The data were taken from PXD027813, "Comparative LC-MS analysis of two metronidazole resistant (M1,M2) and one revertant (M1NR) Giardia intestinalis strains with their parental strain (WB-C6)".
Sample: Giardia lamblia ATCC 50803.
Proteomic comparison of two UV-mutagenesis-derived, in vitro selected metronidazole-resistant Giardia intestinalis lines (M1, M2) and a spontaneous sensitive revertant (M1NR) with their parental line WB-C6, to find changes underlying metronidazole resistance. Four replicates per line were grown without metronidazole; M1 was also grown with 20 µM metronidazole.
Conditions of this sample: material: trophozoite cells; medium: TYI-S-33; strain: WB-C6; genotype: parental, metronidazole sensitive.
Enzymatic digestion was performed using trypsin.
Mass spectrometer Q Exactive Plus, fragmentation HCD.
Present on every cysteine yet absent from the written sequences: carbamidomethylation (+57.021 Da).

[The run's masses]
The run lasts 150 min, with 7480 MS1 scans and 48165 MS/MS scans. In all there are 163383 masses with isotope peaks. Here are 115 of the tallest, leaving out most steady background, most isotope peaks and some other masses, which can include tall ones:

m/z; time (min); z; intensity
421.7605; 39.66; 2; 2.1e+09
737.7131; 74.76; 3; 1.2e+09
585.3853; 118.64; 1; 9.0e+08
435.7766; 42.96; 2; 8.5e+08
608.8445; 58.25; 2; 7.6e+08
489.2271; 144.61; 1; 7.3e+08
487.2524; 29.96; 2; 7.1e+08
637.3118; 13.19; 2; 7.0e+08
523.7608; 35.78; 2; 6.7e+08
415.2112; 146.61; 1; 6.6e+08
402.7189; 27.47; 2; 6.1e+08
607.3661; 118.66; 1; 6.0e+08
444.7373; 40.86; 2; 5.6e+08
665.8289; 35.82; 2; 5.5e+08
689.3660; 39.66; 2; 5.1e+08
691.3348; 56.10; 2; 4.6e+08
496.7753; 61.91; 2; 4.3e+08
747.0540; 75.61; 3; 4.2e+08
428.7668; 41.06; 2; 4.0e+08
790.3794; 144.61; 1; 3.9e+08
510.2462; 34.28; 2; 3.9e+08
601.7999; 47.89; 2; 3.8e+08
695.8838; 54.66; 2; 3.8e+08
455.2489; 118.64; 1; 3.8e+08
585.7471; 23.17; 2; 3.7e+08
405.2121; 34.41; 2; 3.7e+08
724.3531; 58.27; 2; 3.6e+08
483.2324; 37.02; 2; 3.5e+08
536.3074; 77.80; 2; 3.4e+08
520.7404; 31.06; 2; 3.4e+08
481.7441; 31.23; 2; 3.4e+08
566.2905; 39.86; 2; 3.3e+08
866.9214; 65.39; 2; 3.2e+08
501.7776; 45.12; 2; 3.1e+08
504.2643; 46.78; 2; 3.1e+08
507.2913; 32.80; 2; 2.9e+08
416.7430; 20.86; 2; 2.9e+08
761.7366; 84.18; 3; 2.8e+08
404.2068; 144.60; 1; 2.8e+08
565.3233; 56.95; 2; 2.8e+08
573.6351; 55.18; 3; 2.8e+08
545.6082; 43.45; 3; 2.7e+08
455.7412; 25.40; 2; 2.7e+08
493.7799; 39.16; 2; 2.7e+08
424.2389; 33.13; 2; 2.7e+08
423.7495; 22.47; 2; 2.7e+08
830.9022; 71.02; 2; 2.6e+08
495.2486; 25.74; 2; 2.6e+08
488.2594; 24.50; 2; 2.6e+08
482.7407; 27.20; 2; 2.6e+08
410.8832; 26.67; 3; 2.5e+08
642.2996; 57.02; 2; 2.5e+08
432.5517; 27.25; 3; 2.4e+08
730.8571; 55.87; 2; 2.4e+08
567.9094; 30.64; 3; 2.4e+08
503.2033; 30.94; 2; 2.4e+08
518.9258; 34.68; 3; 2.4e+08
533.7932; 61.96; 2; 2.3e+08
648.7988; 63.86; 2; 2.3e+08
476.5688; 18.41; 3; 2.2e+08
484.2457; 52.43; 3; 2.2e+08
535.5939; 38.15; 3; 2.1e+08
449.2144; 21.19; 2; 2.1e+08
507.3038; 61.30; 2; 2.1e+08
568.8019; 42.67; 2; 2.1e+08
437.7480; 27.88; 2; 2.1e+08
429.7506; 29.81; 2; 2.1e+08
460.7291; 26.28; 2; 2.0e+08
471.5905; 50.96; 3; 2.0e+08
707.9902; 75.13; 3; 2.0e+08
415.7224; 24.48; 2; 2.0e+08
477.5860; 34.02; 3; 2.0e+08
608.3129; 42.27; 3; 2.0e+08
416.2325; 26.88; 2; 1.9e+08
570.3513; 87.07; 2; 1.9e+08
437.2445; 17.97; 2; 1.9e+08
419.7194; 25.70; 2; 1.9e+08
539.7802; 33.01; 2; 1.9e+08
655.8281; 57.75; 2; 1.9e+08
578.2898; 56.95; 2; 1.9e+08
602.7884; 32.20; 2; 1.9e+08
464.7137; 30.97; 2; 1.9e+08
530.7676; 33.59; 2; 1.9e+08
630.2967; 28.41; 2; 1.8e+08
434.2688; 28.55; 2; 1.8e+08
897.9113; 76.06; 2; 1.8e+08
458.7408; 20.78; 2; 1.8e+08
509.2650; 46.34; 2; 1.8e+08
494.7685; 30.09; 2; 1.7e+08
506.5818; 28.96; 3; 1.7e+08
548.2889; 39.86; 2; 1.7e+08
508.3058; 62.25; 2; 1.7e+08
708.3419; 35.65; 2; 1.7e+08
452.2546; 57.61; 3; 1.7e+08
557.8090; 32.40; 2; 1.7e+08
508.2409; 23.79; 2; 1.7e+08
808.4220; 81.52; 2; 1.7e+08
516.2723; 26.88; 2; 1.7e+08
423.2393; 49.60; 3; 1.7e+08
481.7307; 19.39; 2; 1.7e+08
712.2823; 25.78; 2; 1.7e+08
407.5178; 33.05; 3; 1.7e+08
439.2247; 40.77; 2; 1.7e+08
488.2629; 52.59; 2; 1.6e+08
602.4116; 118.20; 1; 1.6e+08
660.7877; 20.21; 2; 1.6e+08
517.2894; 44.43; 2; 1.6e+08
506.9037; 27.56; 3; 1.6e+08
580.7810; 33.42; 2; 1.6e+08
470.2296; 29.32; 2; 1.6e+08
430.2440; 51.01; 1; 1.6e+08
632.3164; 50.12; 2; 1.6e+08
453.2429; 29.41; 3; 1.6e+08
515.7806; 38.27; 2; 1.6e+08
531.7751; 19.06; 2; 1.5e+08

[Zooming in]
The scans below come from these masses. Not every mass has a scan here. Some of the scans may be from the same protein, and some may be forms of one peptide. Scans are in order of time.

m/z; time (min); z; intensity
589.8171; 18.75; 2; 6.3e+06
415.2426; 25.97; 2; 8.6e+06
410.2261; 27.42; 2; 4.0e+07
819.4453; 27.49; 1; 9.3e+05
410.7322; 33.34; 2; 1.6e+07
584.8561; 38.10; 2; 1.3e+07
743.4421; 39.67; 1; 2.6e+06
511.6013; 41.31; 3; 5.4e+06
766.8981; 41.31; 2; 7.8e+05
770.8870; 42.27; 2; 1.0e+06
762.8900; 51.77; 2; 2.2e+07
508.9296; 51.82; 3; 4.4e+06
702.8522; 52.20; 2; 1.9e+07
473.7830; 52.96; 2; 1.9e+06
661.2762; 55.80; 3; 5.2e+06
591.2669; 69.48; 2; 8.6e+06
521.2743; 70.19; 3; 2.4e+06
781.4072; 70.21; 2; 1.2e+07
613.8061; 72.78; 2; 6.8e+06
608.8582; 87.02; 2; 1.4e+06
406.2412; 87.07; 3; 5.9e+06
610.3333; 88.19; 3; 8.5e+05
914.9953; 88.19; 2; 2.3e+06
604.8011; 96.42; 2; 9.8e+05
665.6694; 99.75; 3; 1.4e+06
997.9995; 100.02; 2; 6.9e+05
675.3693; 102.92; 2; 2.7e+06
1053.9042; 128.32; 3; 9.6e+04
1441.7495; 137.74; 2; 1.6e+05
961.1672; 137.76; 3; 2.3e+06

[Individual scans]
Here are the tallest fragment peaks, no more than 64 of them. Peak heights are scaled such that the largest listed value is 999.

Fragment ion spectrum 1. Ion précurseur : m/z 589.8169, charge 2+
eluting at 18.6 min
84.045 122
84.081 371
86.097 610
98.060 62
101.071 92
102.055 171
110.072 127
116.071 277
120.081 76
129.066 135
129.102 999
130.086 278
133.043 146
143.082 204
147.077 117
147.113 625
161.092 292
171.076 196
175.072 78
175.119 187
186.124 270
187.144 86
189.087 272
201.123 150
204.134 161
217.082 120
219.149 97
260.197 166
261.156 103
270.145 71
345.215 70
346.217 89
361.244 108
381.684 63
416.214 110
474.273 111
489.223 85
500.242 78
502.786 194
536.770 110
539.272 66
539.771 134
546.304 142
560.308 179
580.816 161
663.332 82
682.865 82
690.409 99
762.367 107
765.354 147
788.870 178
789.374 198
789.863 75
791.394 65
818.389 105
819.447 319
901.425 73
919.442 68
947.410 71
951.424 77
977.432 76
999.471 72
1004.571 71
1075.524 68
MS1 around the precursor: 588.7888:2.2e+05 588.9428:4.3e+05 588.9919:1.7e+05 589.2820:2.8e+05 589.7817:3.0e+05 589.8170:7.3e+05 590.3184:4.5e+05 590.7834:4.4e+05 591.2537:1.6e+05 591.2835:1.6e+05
Candidate: SSGKEESITIK (99%)
Source protein: Bip (GL50803_0017121, A0A644F4P9)
Peak annotations:
84.045 → immonium E-H2O
84.081 → immonium K-NH3
86.097 → immonium L/I
102.055 → immonium E
129.102 → y1-H2O
130.086 → y1-NH3
147.077 → a2
147.113 → y1
175.072 → b2
260.197 → y2
361.244 → y3
474.273 → y8 2+
489.223 → b5
502.786 → y9 2+
546.304 → y10 2+
580.816 → p-H2O 2+
690.409 → y6
818.389 → b8
819.447 → y7
901.425 → b9-H2O
919.442 → b9
1004.571 → y9

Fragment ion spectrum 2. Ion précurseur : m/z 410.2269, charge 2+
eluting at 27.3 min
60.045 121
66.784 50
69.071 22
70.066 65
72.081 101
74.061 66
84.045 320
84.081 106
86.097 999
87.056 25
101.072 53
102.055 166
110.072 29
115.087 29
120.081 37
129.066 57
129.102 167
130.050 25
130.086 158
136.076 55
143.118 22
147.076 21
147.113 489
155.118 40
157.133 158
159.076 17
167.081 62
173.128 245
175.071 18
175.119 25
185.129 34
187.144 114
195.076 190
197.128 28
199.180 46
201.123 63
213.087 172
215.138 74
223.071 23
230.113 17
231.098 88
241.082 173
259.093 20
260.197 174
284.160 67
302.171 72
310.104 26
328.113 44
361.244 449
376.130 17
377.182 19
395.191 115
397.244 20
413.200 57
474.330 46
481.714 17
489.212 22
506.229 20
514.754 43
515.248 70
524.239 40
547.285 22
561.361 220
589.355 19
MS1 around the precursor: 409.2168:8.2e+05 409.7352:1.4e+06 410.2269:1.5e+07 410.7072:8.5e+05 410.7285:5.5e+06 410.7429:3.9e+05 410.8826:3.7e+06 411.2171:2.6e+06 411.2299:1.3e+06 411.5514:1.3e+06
Compared with scan 1, the neutral mass is about 359.18 Da lighter. Shared peaks include scan 1's y1, y2 and y3.
Candidate: EESITIK (98%)
Source protein: Bip (GL50803_0017121, A0A644F4P9)
Peak annotations:
60.045 → immonium S
74.061 → immonium T
84.045 → immonium E-H2O
84.081 → immonium K-NH3
86.097 → immonium L/I
102.055 → a1
129.102 → y1-H2O
130.086 → y1-NH3
147.113 → y1
173.128 → int(SI-CO)
187.144 → int(IT-CO)
197.128 → int(IT-H2O)
201.123 → int(SI)
215.138 → int(IT)
231.098 → a2
241.082 → b2-H2O
259.093 → b2
260.197 → y2
284.160 → int(SIT-H2O)
302.171 → int(SIT)
328.113 → b3-H2O
361.244 → y3
474.330 → y4
561.361 → y5

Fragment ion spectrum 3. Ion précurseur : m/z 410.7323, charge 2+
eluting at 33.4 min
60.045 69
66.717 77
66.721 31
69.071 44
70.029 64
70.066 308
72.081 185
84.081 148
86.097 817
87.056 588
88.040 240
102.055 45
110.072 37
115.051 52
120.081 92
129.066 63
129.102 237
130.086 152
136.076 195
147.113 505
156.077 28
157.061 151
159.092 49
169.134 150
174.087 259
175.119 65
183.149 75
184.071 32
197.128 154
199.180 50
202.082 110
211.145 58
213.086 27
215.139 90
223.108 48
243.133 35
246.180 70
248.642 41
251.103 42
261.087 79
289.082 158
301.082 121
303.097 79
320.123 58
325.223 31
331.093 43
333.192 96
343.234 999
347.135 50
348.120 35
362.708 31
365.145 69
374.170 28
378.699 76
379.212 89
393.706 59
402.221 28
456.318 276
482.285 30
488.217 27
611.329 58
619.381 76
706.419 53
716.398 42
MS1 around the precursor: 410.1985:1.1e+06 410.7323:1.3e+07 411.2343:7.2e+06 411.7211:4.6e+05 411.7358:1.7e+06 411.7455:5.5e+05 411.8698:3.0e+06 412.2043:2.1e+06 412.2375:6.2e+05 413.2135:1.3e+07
Candidate: NSYIPVK (99%)
Source protein: Bip (GL50803_0017121, A0A644F4P9)
Peak annotations:
60.045 → immonium S
70.066 → immonium P
72.081 → immonium V
84.081 → immonium K-NH3
86.097 → immonium L/I
87.056 → a1
129.102 → y1-H2O
130.086 → y1-NH3
136.076 → immonium Y
147.113 → y1
169.134 → int(PV-CO)
174.087 → a2
183.149 → int(IP-CO)
184.071 → b2-H2O
197.128 → int(PV)
202.082 → b2
211.145 → int(IP)
223.108 → int(SY-CO)
246.180 → y2
251.103 → int(SY)
325.223 → y3-H2O
343.234 → y3
347.135 → b3-H2O
348.120 → b3-NH3
365.145 → b3
402.221 → p-NH3 2+
456.318 → y4
619.381 → y5
706.419 → y6

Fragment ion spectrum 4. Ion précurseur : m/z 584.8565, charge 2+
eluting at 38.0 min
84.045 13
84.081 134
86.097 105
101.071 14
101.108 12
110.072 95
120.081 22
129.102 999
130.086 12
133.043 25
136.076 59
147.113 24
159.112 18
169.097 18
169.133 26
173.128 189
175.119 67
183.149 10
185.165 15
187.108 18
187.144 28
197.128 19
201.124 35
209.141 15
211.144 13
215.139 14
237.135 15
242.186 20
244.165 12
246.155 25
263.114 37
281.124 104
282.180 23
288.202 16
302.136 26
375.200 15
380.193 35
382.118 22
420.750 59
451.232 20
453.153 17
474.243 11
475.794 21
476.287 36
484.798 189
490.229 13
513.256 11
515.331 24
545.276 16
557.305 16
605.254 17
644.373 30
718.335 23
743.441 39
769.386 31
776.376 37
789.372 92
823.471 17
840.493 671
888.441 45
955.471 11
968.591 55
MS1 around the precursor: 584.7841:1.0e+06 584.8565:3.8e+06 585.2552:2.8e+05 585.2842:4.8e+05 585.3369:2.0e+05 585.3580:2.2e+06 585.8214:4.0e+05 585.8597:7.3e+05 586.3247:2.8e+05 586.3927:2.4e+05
Candidate: SIKPVEQVLR (99%)
Source protein: Bip (GL50803_0017121, A0A644F4P9)
Peak annotations:
84.045 → immonium E-H2O
84.081 → immonium K-NH3
86.097 → immonium L/I
101.071 → immonium Q
101.108 → immonium K
169.133 → int(PV-CO)
173.128 → a2
175.119 → y1
197.128 → int(PV)
201.124 → b2
242.186 → int(IK)
288.202 → y2
420.750 → y7 2+
475.794 → y8-H2O 2+
476.287 → y8-NH3 2+
484.798 → y8 2+
515.331 → y4
644.373 → y5
743.441 → y6
823.471 → y7-NH3
840.493 → y7
968.591 → y8

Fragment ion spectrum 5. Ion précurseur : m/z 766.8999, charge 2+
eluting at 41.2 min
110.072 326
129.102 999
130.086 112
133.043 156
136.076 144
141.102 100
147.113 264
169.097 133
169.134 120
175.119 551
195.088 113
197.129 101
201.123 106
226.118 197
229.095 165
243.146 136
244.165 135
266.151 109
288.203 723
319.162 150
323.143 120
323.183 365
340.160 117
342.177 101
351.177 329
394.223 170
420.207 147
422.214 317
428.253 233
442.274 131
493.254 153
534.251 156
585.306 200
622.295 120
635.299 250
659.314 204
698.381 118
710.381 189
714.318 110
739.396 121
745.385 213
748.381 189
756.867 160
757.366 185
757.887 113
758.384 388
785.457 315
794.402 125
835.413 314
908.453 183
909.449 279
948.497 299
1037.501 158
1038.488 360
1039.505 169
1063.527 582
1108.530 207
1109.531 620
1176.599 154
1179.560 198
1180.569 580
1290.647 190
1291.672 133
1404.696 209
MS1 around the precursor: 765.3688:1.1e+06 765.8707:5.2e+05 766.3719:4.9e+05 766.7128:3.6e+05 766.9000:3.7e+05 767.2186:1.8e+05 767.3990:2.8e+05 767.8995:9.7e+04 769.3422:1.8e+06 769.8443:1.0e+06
Candidate: KNNIDLSITNTGDK (99%)
Source protein: Bip (GL50803_0017121, A0A644F4P9)
Peak annotations:
129.102 → y1-H2O
130.086 → y1-NH3
147.113 → y1
226.118 → b2-NH3
243.146 → b2
319.162 → y3
340.160 → b3-NH3
342.177 → int(NNI)
420.207 → y4
534.251 → y5
585.306 → b5
635.299 → y6
698.381 → b6
748.381 → y7
757.887 → p-H2O 2+
758.384 → p-NH3 2+
835.413 → y8
948.497 → y9
1063.527 → y10
1176.599 → y11
1290.647 → y12
1404.696 → y13
Looks chimeric with: VGGHAAEYGAEALER/2 at m/z 765.37, with y1 175.119, b4 351.177, b5 422.214, b6 493.254, b7 622.295, y7 745.385, y10 1108.530, y11 1179.560

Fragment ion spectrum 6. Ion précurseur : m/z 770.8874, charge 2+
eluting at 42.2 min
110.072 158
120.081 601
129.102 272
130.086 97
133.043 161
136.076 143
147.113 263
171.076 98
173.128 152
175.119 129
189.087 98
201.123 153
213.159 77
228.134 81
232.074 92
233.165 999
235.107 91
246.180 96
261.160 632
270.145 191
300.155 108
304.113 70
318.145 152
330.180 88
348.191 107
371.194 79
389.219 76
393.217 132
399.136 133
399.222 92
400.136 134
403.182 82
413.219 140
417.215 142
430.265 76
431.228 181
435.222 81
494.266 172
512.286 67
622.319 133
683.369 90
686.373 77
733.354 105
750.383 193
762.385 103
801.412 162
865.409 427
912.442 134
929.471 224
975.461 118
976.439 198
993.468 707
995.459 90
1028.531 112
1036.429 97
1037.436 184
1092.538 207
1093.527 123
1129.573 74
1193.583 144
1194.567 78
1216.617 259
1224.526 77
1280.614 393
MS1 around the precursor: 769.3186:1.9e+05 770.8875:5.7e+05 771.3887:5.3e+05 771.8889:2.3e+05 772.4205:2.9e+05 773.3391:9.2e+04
Candidate: IFSTVQDQQTM[+15.9949]VK (99%)
Source protein: Bip (GL50803_0017121, A0A644F4P9)
Peak annotations:
120.081 → immonium F
129.102 → y1-H2O
130.086 → y1-NH3
147.113 → y1
171.076 → int(ST-H2O)
173.128 → int(TV-CO)
189.087 → int(ST)
201.123 → int(TV)
228.134 → int(VQ)
233.165 → a2
235.107 → int(FS)
246.180 → y2
261.160 → b2
330.180 → b3-H2O
348.191 → b3
393.217 → y3
430.265 → y4-CH4SO
431.228 → b4-H2O
435.222 → int(FSTV)
494.266 → y4
622.319 → y5
733.354 → y6-NH3
750.383 → y6
801.412 → y7-CH4SO
865.409 → y7
929.471 → y8-CH4SO
975.461 → y8-H2O
976.439 → y8-NH3
993.468 → y8
1028.531 → y9-CH4SO
1092.538 → y9
1193.583 → y10
1216.617 → y11-CH4SO
1280.614 → y11

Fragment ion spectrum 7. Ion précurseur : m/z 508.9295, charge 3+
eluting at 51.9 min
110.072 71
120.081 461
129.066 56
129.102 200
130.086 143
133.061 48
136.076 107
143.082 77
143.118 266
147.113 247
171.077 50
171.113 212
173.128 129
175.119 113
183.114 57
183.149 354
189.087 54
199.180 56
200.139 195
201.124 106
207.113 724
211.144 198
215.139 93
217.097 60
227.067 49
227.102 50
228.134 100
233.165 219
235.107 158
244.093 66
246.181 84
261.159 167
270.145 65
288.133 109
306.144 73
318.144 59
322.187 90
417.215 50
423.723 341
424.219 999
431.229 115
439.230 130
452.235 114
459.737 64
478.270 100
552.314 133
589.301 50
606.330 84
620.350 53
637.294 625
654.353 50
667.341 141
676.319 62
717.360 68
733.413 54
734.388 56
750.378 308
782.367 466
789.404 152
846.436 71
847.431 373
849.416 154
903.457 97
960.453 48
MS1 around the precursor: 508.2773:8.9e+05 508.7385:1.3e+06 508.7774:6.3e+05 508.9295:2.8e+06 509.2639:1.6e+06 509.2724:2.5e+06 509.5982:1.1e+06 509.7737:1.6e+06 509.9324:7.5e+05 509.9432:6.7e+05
Against scan 6, the neutral mass is about 15.99 Da lighter. The peaks in common include scan 6's b2, y1 and y2. Moved by the same mass: scan 6's y4 to 478.270, y5 to 606.330, y6 to 734.388, y7 to 849.416.
Candidate: IFSTVQDQQTMVK (99%)
Source protein: Bip (GL50803_0017121, A0A644F4P9)
Peak annotations:
120.081 → immonium F
129.102 → y1-H2O
130.086 → y1-NH3
147.113 → y1
233.165 → a2
246.181 → y2
261.159 → b2
431.229 → b4-H2O
478.270 → y4
589.301 → y10 2+
606.330 → y5
717.360 → y6-NH3
734.388 → y6
849.416 → y7
960.453 → y8-NH3

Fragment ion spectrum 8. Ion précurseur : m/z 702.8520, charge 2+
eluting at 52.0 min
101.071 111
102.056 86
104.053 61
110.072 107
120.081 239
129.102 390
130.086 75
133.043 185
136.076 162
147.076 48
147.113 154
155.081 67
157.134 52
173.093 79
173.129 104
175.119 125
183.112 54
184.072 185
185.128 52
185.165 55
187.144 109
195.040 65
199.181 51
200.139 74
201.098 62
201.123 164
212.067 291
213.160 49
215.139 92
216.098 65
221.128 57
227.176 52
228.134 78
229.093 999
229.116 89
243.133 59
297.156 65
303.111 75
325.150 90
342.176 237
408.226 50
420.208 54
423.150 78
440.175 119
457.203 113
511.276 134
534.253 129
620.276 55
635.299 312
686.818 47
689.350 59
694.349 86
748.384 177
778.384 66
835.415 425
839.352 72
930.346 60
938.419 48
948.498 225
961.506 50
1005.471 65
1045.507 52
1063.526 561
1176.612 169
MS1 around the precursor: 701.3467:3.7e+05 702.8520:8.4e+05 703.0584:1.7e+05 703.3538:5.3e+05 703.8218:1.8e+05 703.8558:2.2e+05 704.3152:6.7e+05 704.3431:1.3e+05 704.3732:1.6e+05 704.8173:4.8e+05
Against scan 5, the neutral mass is about 128.10 Da lighter. Shared peaks include that scan's y4, y5, y6, y7, y8, y9, y10 and y11. Moved by the same mass: scan 5's b5 to 457.203 (b4 here).
Candidate: NNIDLSITNTGDK (99%)
Source protein: Bip (GL50803_0017121, A0A644F4P9)
Peak annotations:
129.102 → y1-H2O
130.086 → y1-NH3
147.113 → y1
173.129 → int(LS-CO)
183.112 → int(LS-H2O)
187.144 → int(IT-CO)
200.139 → int(NI-CO)
201.098 → a2
201.123 → int(LS)
212.067 → b2-NH3
215.139 → int(IT)
216.098 → int(TN)
228.134 → int(NI)
229.093 → b2
229.116 → int(ID)
325.150 → b3-NH3
342.176 → b3
420.208 → y4
440.175 → b4-NH3
457.203 → b4
534.253 → y5
635.299 → y6
748.384 → y7
835.415 → y8
948.498 → y9
1045.507 → y10-H2O
1063.526 → y10
1176.612 → y11

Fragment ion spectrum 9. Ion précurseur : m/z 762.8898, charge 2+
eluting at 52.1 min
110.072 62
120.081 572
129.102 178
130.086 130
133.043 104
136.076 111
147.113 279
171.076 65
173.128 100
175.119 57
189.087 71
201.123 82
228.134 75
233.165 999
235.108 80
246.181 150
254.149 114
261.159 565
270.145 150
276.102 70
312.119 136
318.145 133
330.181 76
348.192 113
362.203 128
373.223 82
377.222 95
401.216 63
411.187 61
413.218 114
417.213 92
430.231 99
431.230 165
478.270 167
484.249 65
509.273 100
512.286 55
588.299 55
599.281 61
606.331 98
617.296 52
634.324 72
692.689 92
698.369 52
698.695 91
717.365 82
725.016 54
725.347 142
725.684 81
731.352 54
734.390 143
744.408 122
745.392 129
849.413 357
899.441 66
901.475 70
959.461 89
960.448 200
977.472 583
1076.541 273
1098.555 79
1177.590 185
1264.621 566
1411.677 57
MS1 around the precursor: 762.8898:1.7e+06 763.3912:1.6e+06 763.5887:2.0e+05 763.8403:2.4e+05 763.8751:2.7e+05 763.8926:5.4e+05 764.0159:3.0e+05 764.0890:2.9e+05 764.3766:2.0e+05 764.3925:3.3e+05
The same neutral mass as scan 7, in a different charge state and at about the same time. The peaks in common include scan 7's b2, y1, y2, y4, y5, y6 and y7.
Candidate: IFSTVQDQQTMVK (99%)
Source protein: Bip (GL50803_0017121, A0A644F4P9)
Peak annotations:
120.081 → immonium F
129.102 → y1-H2O
130.086 → y1-NH3
147.113 → y1
171.076 → int(ST-H2O)
173.128 → int(TV-CO)
189.087 → int(ST)
201.123 → int(TV)
228.134 → int(VQ)
233.165 → a2
235.108 → int(FS)
246.181 → y2
261.159 → b2
330.181 → b3-H2O
348.192 → b3
377.222 → y3
431.230 → b4-H2O
478.270 → y4
606.331 → y5
717.365 → y6-NH3
734.390 → y6
849.413 → y7
959.461 → y8-H2O
960.448 → y8-NH3
977.472 → y8
1076.541 → y9
1177.590 → y10
1264.621 → y11
1411.677 → y12

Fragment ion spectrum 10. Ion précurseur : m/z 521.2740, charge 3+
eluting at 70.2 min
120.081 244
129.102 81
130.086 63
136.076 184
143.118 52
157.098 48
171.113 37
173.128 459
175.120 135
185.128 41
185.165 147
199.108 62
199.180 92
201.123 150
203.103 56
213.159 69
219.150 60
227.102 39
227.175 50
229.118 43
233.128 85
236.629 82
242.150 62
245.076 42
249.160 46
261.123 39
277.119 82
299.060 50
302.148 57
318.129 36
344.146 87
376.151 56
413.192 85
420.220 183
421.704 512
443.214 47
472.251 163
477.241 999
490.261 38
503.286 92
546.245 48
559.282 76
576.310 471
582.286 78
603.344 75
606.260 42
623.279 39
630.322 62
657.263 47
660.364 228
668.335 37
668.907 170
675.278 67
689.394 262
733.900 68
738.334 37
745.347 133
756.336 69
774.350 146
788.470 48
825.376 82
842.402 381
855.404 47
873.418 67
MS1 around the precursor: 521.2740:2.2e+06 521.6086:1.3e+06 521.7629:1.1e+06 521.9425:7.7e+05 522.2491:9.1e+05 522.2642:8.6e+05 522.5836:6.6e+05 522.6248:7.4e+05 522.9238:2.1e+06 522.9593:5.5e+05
Candidate: TTDIDEVVLVGGSTR (99%)
Source protein: Bip (GL50803_0017121, A0A644F4P9)
Peak annotations:
175.120 → y1
203.103 → b2
318.129 → b3
344.146 → int(DID)
420.220 → y4
443.214 → int(DEVV)
477.241 → y5
546.245 → b5
559.282 → y6-NH3
576.310 → y6
675.278 → b6
689.394 → y7
756.336 → b7-H2O
774.350 → b7
788.470 → y8
855.404 → b8-H2O
873.418 → b8

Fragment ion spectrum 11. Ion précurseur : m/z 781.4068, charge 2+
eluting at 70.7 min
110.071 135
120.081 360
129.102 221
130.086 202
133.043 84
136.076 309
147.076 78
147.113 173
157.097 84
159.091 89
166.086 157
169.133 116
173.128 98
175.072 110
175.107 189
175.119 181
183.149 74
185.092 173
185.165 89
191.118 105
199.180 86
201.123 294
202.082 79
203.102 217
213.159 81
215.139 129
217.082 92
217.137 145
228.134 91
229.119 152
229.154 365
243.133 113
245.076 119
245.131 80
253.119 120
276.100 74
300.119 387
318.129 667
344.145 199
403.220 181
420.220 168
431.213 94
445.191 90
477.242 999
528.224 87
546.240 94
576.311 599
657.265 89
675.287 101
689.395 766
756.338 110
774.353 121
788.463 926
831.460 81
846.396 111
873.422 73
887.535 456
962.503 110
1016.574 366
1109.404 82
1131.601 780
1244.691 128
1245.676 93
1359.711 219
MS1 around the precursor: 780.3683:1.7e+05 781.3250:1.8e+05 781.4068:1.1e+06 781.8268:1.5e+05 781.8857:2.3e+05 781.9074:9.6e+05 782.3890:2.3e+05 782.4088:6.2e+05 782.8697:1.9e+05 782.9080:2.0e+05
Same neutral mass as scan 10, at another charge and at about the same time. Shared peaks include that scan's b7, b8, y1, y4, y5, y6, y7 and y8.
Candidate: TTDIDEVVLVGGSTR (99%)
Source protein: Bip (GL50803_0017121, A0A644F4P9)
Peak annotations:
129.102 → int(VG-CO)
157.097 → int(VG)
175.107 → a2
175.119 → y1
185.092 → b2-H2O
185.165 → int(VL-CO)
201.123 → int(DI-CO)
202.082 → int(GGS)
203.102 → b2
213.159 → int(VL)
217.082 → int(TD)
229.119 → int(DI)
245.076 → int(DE)
300.119 → b3-H2O
318.129 → b3
344.145 → int(DID)
403.220 → a4
420.220 → y4
431.213 → b4
445.191 → int(TDID)
477.242 → y5
546.240 → b5
576.311 → y6
675.287 → b6
689.395 → y7
756.338 → b7-H2O
774.353 → b7
788.463 → y8
873.422 → b8
887.535 → y9
1016.574 → y10
1131.601 → y11
1244.691 → y12
1359.711 → y13

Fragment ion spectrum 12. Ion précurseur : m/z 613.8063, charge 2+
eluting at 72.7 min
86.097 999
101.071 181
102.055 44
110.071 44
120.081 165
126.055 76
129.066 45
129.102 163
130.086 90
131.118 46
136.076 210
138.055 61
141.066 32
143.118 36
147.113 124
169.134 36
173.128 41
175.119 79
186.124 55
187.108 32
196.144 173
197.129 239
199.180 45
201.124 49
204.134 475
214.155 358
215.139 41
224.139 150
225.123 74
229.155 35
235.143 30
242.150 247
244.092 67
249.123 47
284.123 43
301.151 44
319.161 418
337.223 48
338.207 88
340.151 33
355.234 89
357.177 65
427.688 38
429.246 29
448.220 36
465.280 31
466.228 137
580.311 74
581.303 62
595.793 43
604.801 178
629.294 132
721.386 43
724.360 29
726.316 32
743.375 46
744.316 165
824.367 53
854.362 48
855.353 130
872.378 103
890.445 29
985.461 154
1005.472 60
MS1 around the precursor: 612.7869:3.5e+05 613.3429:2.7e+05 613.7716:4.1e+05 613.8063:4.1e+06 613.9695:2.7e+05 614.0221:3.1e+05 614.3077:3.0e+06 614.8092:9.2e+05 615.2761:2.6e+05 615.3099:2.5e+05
Candidate: QLLQDYFN[+0.9840]GK (99%)
Source protein: Bip (GL50803_0017121, A0A644F4P9)
Peak annotations:
86.097 → immonium L/I
101.071 → a1
120.081 → immonium F
129.102 → y1-H2O
130.086 → y1-NH3
136.076 → immonium Y
147.113 → y1
186.124 → y2-H2O
187.108 → y2-NH3
204.134 → y2
214.155 → a2
224.139 → b2-H2O
225.123 → b2-NH3
242.150 → b2
244.092 → int(QD)
301.151 → y3-H2O
319.161 → y3
337.223 → b3-H2O
338.207 → b3-NH3
355.234 → b3
357.177 → int(LQD)
427.688 → y7-H2O 2+
448.220 → y4-H2O
465.280 → b4-H2O
466.228 → y4
580.311 → b5-H2O
604.801 → p-H2O 2+
629.294 → y5
726.316 → y6-H2O
743.375 → b6-H2O
744.316 → y6
854.362 → y7-H2O
855.353 → y7-NH3
872.378 → y7
890.445 → b7-H2O
985.461 → y8
1005.472 → b8-H2O

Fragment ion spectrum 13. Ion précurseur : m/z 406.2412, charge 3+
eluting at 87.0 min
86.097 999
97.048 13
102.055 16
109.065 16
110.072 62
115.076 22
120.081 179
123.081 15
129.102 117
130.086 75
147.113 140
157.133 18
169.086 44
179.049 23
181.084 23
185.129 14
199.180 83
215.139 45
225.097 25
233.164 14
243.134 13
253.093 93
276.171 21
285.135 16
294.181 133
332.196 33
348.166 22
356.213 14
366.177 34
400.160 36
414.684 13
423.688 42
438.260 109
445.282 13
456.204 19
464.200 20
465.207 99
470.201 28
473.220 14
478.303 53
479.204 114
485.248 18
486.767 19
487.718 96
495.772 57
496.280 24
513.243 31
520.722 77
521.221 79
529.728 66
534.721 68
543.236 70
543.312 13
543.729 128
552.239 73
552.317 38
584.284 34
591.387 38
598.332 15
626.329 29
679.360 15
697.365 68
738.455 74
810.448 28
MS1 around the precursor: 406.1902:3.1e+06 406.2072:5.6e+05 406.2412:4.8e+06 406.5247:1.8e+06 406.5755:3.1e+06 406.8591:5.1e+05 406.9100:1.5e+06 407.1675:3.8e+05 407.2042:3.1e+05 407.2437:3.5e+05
Candidate: LLDHFIAIFK (99%)
Source protein: Bip (GL50803_0017121, A0A644F4P9)
Peak annotations:
86.097 → immonium L/I
110.072 → immonium H
120.081 → immonium F
129.102 → y1-H2O
130.086 → y1-NH3
147.113 → y1
157.133 → int(IA-CO)
185.129 → int(IA)
199.180 → a2
225.097 → int(DH-CO)
253.093 → int(DH)
276.171 → y2-H2O
285.135 → int(HF)
294.181 → y2
332.196 → int(FIA)
366.177 → int(LDH)
400.160 → int(DHF)
438.260 → y7 2+
445.282 → int(FIAI)
478.303 → y4
486.767 → y8-H2O 2+
495.772 → y8 2+
513.243 → int(LDHF)
543.312 → y9-H2O 2+
552.317 → y9 2+
591.387 → y5
598.332 → a5
626.329 → b5
738.455 → y6
810.448 → b7

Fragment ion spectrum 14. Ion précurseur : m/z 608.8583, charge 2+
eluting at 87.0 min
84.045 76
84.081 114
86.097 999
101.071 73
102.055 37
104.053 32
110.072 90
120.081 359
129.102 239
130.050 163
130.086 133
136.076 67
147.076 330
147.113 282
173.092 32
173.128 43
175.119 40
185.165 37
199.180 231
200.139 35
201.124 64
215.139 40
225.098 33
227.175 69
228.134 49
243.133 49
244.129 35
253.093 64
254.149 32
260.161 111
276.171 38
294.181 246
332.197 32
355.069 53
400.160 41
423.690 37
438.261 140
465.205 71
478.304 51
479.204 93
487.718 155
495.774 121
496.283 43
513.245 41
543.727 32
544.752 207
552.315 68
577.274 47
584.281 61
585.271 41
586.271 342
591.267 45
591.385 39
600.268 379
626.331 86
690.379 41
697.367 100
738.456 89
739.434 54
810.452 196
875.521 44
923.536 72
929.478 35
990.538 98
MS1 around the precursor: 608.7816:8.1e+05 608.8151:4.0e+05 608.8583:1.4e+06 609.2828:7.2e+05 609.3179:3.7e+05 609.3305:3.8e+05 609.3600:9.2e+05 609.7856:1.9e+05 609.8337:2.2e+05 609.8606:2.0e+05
The same neutral mass as scan 13, at another charge and at about the same time. Shared peaks include scan 13's y1, y2, y4, y5, y6, y7 2+, y8 2+ and y9 2+.
Candidate: LLDHFIAIFK (99%)
Source protein: Bip (GL50803_0017121, A0A644F4P9)
Peak annotations:
84.081 → immonium K-NH3
86.097 → immonium L/I
110.072 → immonium H
120.081 → immonium F
129.102 → y1-H2O
130.086 → y1-NH3
147.113 → y1
199.180 → a2
225.098 → int(DH-CO)
227.175 → b2
253.093 → int(DH)
276.171 → y2-H2O
294.181 → y2
332.197 → int(FIA)
400.160 → int(DHF)
438.261 → y7 2+
478.304 → y4
495.774 → y8 2+
513.245 → int(LDHF)
552.315 → y9 2+
591.385 → y5
626.331 → b5
738.456 → y6
810.452 → b7
875.521 → y7
923.536 → b8
990.538 → y8

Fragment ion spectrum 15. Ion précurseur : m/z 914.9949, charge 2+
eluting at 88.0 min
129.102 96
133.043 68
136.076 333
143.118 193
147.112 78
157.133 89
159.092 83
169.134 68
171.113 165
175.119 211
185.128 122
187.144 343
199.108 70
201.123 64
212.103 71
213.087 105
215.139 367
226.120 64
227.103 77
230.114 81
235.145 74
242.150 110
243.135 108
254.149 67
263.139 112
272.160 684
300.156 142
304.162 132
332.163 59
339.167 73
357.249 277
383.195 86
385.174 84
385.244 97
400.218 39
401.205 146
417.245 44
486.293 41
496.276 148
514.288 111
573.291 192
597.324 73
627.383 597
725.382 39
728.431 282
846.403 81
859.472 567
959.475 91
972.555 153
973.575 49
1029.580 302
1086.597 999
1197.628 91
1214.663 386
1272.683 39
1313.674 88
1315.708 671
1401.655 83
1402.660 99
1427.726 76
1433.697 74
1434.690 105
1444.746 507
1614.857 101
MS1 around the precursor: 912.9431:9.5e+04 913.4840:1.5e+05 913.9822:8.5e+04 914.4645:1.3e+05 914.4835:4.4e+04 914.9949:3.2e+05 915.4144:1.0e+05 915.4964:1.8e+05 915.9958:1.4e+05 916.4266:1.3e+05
Candidate: TLGIETQGGIMTPLIER (99%)
Source protein: Bip (GL50803_0017121, A0A644F4P9)
Peak annotations:
143.118 → int(LG-CO)
171.113 → int(LG)
175.119 → y1
187.144 → a2
199.108 → int(TP)
212.103 → int(TQ-H2O)
215.139 → b2
230.114 → int(TQ)
243.135 → int(IE)
254.149 → b3-H2O
272.160 → b3
300.156 → int(GIE)
304.162 → y2
357.249 → a4
385.244 → b4
400.218 → y3-NH3
401.205 → int(GIET)
417.245 → y3
486.293 → a5
496.276 → b5-H2O
514.288 → b5
597.324 → b6-H2O
627.383 → y5
725.382 → b7-H2O
728.431 → y6
859.472 → y7
972.555 → y8
1029.580 → y9
1086.597 → y10
1197.628 → y11-NH3
1214.663 → y11
1315.708 → y12
1427.726 → y13-NH3
1444.746 → y13
1614.857 → y15

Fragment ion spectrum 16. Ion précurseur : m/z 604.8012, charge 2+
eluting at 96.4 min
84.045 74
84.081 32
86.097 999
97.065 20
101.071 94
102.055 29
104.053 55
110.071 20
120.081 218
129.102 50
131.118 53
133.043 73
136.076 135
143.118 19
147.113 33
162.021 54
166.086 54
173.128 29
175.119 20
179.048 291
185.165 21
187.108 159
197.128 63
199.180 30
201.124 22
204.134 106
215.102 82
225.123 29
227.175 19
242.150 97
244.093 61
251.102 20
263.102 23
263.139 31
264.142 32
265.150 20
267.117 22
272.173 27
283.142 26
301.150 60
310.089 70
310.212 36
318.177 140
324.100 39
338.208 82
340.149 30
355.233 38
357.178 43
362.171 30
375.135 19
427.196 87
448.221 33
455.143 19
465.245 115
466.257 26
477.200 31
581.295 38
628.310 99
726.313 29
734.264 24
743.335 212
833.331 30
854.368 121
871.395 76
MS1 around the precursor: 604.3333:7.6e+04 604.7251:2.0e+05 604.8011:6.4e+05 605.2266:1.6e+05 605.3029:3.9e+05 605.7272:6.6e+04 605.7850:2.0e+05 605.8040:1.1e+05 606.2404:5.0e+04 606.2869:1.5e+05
Candidate: [-17.0265]-QLLQDYFNGK (99%)
Source protein: Bip (GL50803_0017121, A0A644F4P9)
Peak annotations:
84.045 → a1
84.081 → immonium K-NH3
86.097 → immonium L/I
101.071 → immonium Q
120.081 → immonium F
129.102 → y1-H2O
136.076 → immonium Y
147.113 → y1
187.108 → y2-NH3
197.128 → a2
199.180 → int(LL-CO)
204.134 → y2
225.123 → b2
227.175 → int(LL)
242.150 → int(LQ)
244.093 → int(QD)
301.150 → y3-NH3
310.212 → a3
318.177 → y3
338.208 → b3
355.233 → int(LLQ)
357.178 → int(LQD)
427.196 → y7-H2O 2+
448.221 → y4-NH3
465.245 → y4
581.295 → b5
628.310 → y5
726.313 → y6-NH3
743.335 → y6
854.368 → y7-NH3
871.395 → y7

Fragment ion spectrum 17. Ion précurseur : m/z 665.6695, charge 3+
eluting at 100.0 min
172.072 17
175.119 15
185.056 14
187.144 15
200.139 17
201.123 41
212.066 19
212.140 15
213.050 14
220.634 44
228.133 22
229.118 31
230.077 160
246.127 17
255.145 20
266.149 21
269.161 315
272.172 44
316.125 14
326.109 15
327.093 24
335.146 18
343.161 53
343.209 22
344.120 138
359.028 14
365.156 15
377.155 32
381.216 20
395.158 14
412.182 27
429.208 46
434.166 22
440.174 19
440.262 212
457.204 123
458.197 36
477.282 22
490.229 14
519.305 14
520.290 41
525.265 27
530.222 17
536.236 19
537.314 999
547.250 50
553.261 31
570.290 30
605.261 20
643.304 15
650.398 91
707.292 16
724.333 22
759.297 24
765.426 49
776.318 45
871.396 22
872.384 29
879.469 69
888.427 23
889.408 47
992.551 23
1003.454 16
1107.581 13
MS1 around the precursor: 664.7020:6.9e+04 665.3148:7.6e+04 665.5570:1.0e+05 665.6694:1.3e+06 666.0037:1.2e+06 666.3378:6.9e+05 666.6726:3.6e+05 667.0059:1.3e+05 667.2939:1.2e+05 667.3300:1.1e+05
Candidate: DNNLLGNFDLNDIPPAPR (99%)
Source protein: Bip (GL50803_0017121, A0A644F4P9)
Peak annotations:
172.072 → int(GN)
175.119 → y1
200.139 → int(NL-CO)
201.123 → int(DL-CO)
212.066 → b2-H2O
213.050 → b2-NH3
220.634 → y4 2+
228.133 → int(NL)
229.118 → int(DL)
230.077 → b2
255.145 → y2-NH3
266.149 → int(PPA)
269.161 → y5 2+
272.172 → y2
316.125 → a3
326.109 → b3-H2O
327.093 → b3-NH3
343.161 → int(DLN)
343.209 → y3
344.120 → b3
429.208 → a4
434.166 → int(GNFD)
440.174 → b4-NH3
440.262 → y4
457.204 → b4
490.229 → int(NFDL)
520.290 → y5-NH3
537.314 → y5
553.261 → b5-NH3
570.290 → b5
650.398 → y6
765.426 → y7
871.396 → b8-NH3
879.469 → y8
888.427 → b8
992.551 → y9
1003.454 → b9
1107.581 → y10

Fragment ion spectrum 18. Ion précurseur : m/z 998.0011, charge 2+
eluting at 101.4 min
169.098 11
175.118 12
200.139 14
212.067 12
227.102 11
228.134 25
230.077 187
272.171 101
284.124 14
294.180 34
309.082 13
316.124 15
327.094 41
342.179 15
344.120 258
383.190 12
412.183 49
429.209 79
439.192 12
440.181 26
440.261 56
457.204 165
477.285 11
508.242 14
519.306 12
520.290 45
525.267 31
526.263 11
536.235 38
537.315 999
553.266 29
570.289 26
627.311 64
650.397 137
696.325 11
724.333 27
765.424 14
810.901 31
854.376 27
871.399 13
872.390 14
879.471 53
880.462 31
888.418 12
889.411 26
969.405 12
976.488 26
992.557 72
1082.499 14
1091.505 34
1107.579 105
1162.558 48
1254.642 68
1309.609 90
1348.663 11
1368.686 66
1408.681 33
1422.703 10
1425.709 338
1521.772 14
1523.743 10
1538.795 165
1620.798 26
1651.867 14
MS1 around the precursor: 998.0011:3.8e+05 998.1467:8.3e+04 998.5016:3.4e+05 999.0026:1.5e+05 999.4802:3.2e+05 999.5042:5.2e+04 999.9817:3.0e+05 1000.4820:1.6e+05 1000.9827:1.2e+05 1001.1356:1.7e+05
The same neutral mass as scan 17, at another charge. The peaks in common include that scan's y2, y4, y5, y6, y7, y8, y9 and y10.
Candidate: DNNLLGNFDLNDIPPAPR (99%)
Source protein: Bip (GL50803_0017121, A0A644F4P9)
Peak annotations:
169.098 → int(PA)
175.118 → y1
200.139 → int(NL-CO)
212.067 → b2-H2O
228.134 → int(NL)
230.077 → b2
272.171 → y2
316.124 → a3
327.094 → b3-NH3
342.179 → int(NNL)
344.120 → b3
429.209 → a4
439.192 → b4-H2O
440.181 → b4-NH3
440.261 → y4
457.204 → b4
520.290 → y5-NH3
537.315 → y5
553.266 → b5-NH3
570.289 → b5
627.311 → b6
650.397 → y6
724.333 → b7-NH3
765.424 → y7
871.399 → b8-NH3
879.471 → y8
888.418 → b8
992.557 → y9
1107.579 → y10
1254.642 → y11
1368.686 → y12
1408.681 → y13-NH3
1425.709 → y13
1521.772 → y14-NH3
1538.795 → y14
1651.867 → y15

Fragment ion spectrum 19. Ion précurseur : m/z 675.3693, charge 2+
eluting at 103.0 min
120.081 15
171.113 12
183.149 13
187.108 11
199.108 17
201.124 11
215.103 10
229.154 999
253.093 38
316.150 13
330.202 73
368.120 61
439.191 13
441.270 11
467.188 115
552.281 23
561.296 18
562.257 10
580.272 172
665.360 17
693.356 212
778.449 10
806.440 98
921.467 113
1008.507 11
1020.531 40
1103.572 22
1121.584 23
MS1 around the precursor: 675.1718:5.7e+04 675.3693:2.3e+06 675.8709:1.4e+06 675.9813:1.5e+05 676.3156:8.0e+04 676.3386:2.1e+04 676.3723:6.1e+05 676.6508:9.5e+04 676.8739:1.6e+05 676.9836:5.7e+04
Candidate: DHDVLLIDVTPL (99%)
Source protein: Bip (GL50803_0017121, A0A644F4P9)
Peak annotations:
171.113 → int(TP-CO)
187.108 → int(DV-CO)
199.108 → int(TP)
201.124 → int(VT)
215.103 → int(DV)
229.154 → y2
253.093 → b2
316.150 → int(DVT)
330.202 → y3
368.120 → b3
439.191 → a4
441.270 → int(DVLL)
467.188 → b4
552.281 → a5
561.296 → b10 2+
562.257 → b5-H2O
580.272 → b5
665.360 → a6
693.356 → b6
778.449 → a7
806.440 → b7
921.467 → b8
1020.531 → b9
1103.572 → b10-H2O
1121.584 → b10

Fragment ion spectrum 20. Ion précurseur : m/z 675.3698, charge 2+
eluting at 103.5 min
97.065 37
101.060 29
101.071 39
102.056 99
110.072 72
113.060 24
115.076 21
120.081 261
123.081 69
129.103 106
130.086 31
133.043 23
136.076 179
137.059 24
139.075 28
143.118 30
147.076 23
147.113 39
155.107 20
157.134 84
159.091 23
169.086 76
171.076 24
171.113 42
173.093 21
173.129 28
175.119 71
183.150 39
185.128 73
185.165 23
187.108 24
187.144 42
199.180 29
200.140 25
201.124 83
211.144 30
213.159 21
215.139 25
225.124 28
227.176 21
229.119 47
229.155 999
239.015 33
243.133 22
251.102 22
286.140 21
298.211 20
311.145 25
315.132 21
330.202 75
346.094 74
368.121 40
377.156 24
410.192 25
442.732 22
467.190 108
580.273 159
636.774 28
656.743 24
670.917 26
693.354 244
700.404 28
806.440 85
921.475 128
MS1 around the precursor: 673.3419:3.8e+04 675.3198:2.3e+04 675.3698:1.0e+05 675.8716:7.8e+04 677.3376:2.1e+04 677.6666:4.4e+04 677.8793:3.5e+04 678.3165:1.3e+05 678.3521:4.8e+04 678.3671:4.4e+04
Same precursor as scan 19. The peaks in common include scan 19's b3, b4, b5, b6, b7, b8, y2 and y3.
Candidate: DHDVLLIDVTPL (99%)
Source protein: Bip (GL50803_0017121, A0A644F4P9)
Peak annotations:
110.072 → immonium H
173.129 → int(VT-CO)
185.165 → int(VL-CO)
199.180 → int(LL-CO)
201.124 → int(VT)
211.144 → y2-H2O
213.159 → int(VL)
227.176 → int(LL)
229.119 → int(ID)
229.155 → y2
330.202 → y3
368.121 → b3
467.190 → b4
580.273 → b5
693.354 → b6
806.440 → b7
921.475 → b8

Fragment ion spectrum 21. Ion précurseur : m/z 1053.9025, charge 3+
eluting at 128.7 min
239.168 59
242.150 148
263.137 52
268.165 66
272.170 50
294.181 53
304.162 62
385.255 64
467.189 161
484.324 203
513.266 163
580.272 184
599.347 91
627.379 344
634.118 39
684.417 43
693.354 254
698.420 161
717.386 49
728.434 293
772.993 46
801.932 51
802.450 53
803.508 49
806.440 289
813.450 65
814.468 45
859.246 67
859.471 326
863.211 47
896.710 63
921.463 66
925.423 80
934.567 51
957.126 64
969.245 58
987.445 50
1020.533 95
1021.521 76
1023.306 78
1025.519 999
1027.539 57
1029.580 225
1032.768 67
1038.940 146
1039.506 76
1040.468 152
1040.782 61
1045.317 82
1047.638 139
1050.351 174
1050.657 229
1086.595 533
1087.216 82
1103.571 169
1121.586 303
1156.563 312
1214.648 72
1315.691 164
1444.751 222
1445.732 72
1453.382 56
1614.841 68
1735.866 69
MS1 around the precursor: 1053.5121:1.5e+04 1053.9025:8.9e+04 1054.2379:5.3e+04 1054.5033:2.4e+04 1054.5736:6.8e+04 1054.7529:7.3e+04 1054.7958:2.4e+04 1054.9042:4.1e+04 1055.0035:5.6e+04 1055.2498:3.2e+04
Relative to scan 15, this peptide measures about 1330.71 Da heavier. Recurring here: that scan's y6, y7, y9, y10, y11, y12, y13 and y15.
Candidate: DHDVLLIDVTPLTLGIETQGGIMTPLIER (99%)
Source protein: Bip (GL50803_0017121, A0A644F4P9)
Peak annotations:
304.162 → y2
467.189 → b4
580.272 → b5
627.379 → y5
693.354 → b6
728.434 → y6
801.932 → b15 2+
806.440 → b7
859.471 → y7
921.463 → b8
1020.533 → b9
1029.580 → y9
1086.595 → y10
1103.571 → b10-H2O
1121.586 → b10
1214.648 → y11
1315.691 → y12
1444.751 → y13
1614.841 → y15

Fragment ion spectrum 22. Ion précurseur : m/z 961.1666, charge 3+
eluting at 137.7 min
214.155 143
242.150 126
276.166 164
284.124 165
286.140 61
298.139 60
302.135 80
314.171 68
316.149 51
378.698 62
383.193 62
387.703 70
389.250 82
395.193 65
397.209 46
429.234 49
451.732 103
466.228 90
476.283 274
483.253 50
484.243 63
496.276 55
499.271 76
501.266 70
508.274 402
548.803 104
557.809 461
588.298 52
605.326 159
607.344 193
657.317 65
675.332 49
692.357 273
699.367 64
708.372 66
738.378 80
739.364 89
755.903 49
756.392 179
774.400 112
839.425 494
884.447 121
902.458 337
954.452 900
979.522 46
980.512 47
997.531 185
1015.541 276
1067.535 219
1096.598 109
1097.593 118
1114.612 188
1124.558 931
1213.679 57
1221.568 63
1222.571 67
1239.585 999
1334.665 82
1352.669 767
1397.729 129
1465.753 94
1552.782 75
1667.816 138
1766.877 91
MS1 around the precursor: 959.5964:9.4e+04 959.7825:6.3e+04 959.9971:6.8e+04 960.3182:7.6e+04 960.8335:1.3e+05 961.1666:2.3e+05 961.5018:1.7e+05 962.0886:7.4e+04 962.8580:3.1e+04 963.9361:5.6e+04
Candidate: QLSTASSVQIVVDSLIDGIDFSESLTR picked at isotope +1 (99%)
Source protein: Bip (GL50803_0017121, A0A644F4P9)
Peak annotations:
214.155 → a2
242.150 → b2
276.166 → y2
284.124 → int(VDS-H2O)
286.140 → int(IDG)
298.139 → int(DSL-H2O)
302.135 → int(VDS)
314.171 → int(VVD)
316.149 → int(DSL)
389.250 → y3
429.234 → int(DSLI)
476.283 → y4
483.253 → b5-H2O
484.243 → b5-NH3
501.266 → b5
588.298 → b6
605.326 → y5
657.317 → b7-H2O
675.332 → b7
692.357 → y6
756.392 → b8-H2O
774.400 → b8
839.425 → y7
884.447 → b9-H2O
902.458 → b9
954.452 → y8
997.531 → b10-H2O
1015.541 → b10
1067.535 → y9
1096.598 → b11-H2O
1097.593 → b11-NH3
1114.612 → b11
1124.558 → y10
1213.679 → b12
1221.568 → y11-H2O
1222.571 → y11-H2O 13C
1239.585 → y11
1334.665 → y12-H2O
1352.669 → y12
1397.729 → b14-H2O
1465.753 → y13
1552.782 → y14
1667.816 → y15
1766.877 → y16

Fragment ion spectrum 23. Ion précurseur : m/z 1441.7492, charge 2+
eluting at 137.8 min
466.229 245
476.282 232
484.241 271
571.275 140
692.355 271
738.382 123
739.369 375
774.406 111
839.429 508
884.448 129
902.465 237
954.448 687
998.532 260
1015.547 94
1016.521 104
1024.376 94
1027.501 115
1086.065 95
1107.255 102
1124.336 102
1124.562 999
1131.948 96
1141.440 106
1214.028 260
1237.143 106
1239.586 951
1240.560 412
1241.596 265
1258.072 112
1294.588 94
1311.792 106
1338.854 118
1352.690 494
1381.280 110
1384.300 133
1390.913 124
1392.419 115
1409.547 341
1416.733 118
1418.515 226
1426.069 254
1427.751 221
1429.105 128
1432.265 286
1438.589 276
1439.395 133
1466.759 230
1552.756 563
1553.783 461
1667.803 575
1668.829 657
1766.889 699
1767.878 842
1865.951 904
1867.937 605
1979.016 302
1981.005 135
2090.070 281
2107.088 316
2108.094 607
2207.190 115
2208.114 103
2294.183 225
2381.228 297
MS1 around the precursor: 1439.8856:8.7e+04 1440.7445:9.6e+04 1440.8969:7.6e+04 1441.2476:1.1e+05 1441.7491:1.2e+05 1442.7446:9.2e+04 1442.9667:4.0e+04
Candidate: QLSTASSVQIVVDSLIDGIDFSESLTR picked at isotope +2 (99%)
Source protein: Bip (GL50803_0017121, A0A644F4P9)
Peak annotations:
476.282 → y4
484.241 → b5-NH3
571.275 → b6-NH3
692.355 → y6
774.406 → b8
839.429 → y7
884.448 → b9-H2O
902.465 → b9
954.448 → y8
998.532 → b10-NH3
1015.547 → b10
1124.562 → y10
1239.586 → y11
1352.690 → y12
1552.756 → y14
1667.803 → y15
1766.889 → y16
1767.878 → y16 13C
1865.951 → y17
1979.016 → y18
2090.070 → y19-NH3
2107.088 → y19
2108.094 → y19 13C

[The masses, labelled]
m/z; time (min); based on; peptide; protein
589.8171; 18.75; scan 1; SSGKEESITIK; Bip (A0A644F4P9)
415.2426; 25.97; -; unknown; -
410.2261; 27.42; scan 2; EESITIK; Bip (A0A644F4P9)
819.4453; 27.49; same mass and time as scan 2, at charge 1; EESITIK; Bip (A0A644F4P9)
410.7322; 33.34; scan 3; NSYIPVK; Bip (A0A644F4P9)
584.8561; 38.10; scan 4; SIKPVEQVLR; Bip (A0A644F4P9)
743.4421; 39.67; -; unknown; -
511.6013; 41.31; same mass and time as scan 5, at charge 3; KNNIDLSITNTGDK; Bip (A0A644F4P9)
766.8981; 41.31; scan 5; KNNIDLSITNTGDK; Bip (A0A644F4P9)
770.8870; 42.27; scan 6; IFSTVQDQQTM[+15.9949]VK; Bip (A0A644F4P9)
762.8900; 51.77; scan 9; IFSTVQDQQTMVK; Bip (A0A644F4P9)
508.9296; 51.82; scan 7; IFSTVQDQQTMVK; Bip (A0A644F4P9)
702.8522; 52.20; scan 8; NNIDLSITNTGDK; Bip (A0A644F4P9)
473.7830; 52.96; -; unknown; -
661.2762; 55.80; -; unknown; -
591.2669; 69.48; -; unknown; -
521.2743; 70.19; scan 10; TTDIDEVVLVGGSTR; Bip (A0A644F4P9)
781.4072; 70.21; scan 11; TTDIDEVVLVGGSTR; Bip (A0A644F4P9)
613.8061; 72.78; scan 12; QLLQDYFN[+0.9840]GK; Bip (A0A644F4P9)
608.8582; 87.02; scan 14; LLDHFIAIFK; Bip (A0A644F4P9)
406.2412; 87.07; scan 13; LLDHFIAIFK; Bip (A0A644F4P9)
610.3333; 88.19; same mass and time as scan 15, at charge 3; TLGIETQGGIMTPLIER; Bip (A0A644F4P9)
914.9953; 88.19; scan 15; TLGIETQGGIMTPLIER; Bip (A0A644F4P9)
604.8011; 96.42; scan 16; [-17.0265]-QLLQDYFNGK; Bip (A0A644F4P9)
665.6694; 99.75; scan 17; DNNLLGNFDLNDIPPAPR; Bip (A0A644F4P9)
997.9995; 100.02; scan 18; DNNLLGNFDLNDIPPAPR; Bip (A0A644F4P9)
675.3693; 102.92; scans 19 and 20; DHDVLLIDVTPL; Bip (A0A644F4P9)
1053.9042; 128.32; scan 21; DHDVLLIDVTPLTLGIETQGGIMTPLIER; Bip (A0A644F4P9)
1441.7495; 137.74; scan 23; QLSTASSVQIVVDSLIDGIDFSESLTR picked at isotope +2; Bip (A0A644F4P9)
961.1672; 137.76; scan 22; QLSTASSVQIVVDSLIDGIDFSESLTR picked at isotope +1; Bip (A0A644F4P9)

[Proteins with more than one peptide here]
- Scans 1, 2, 3, 4, 5, 6, 7, 8, 9, 10, 11, 12, 13, 14, 15, 16, 17, 18, 19, 20, 21, 22 and 23: 15 peptides of Bip (GL50803_0017121, A0A644F4P9). These scans cover residues 256-265, 267-280, 303-329, 343-352, 358-372, 378-387, 415-450, 454-466, 479-496 and 521-531 of its 662 residues.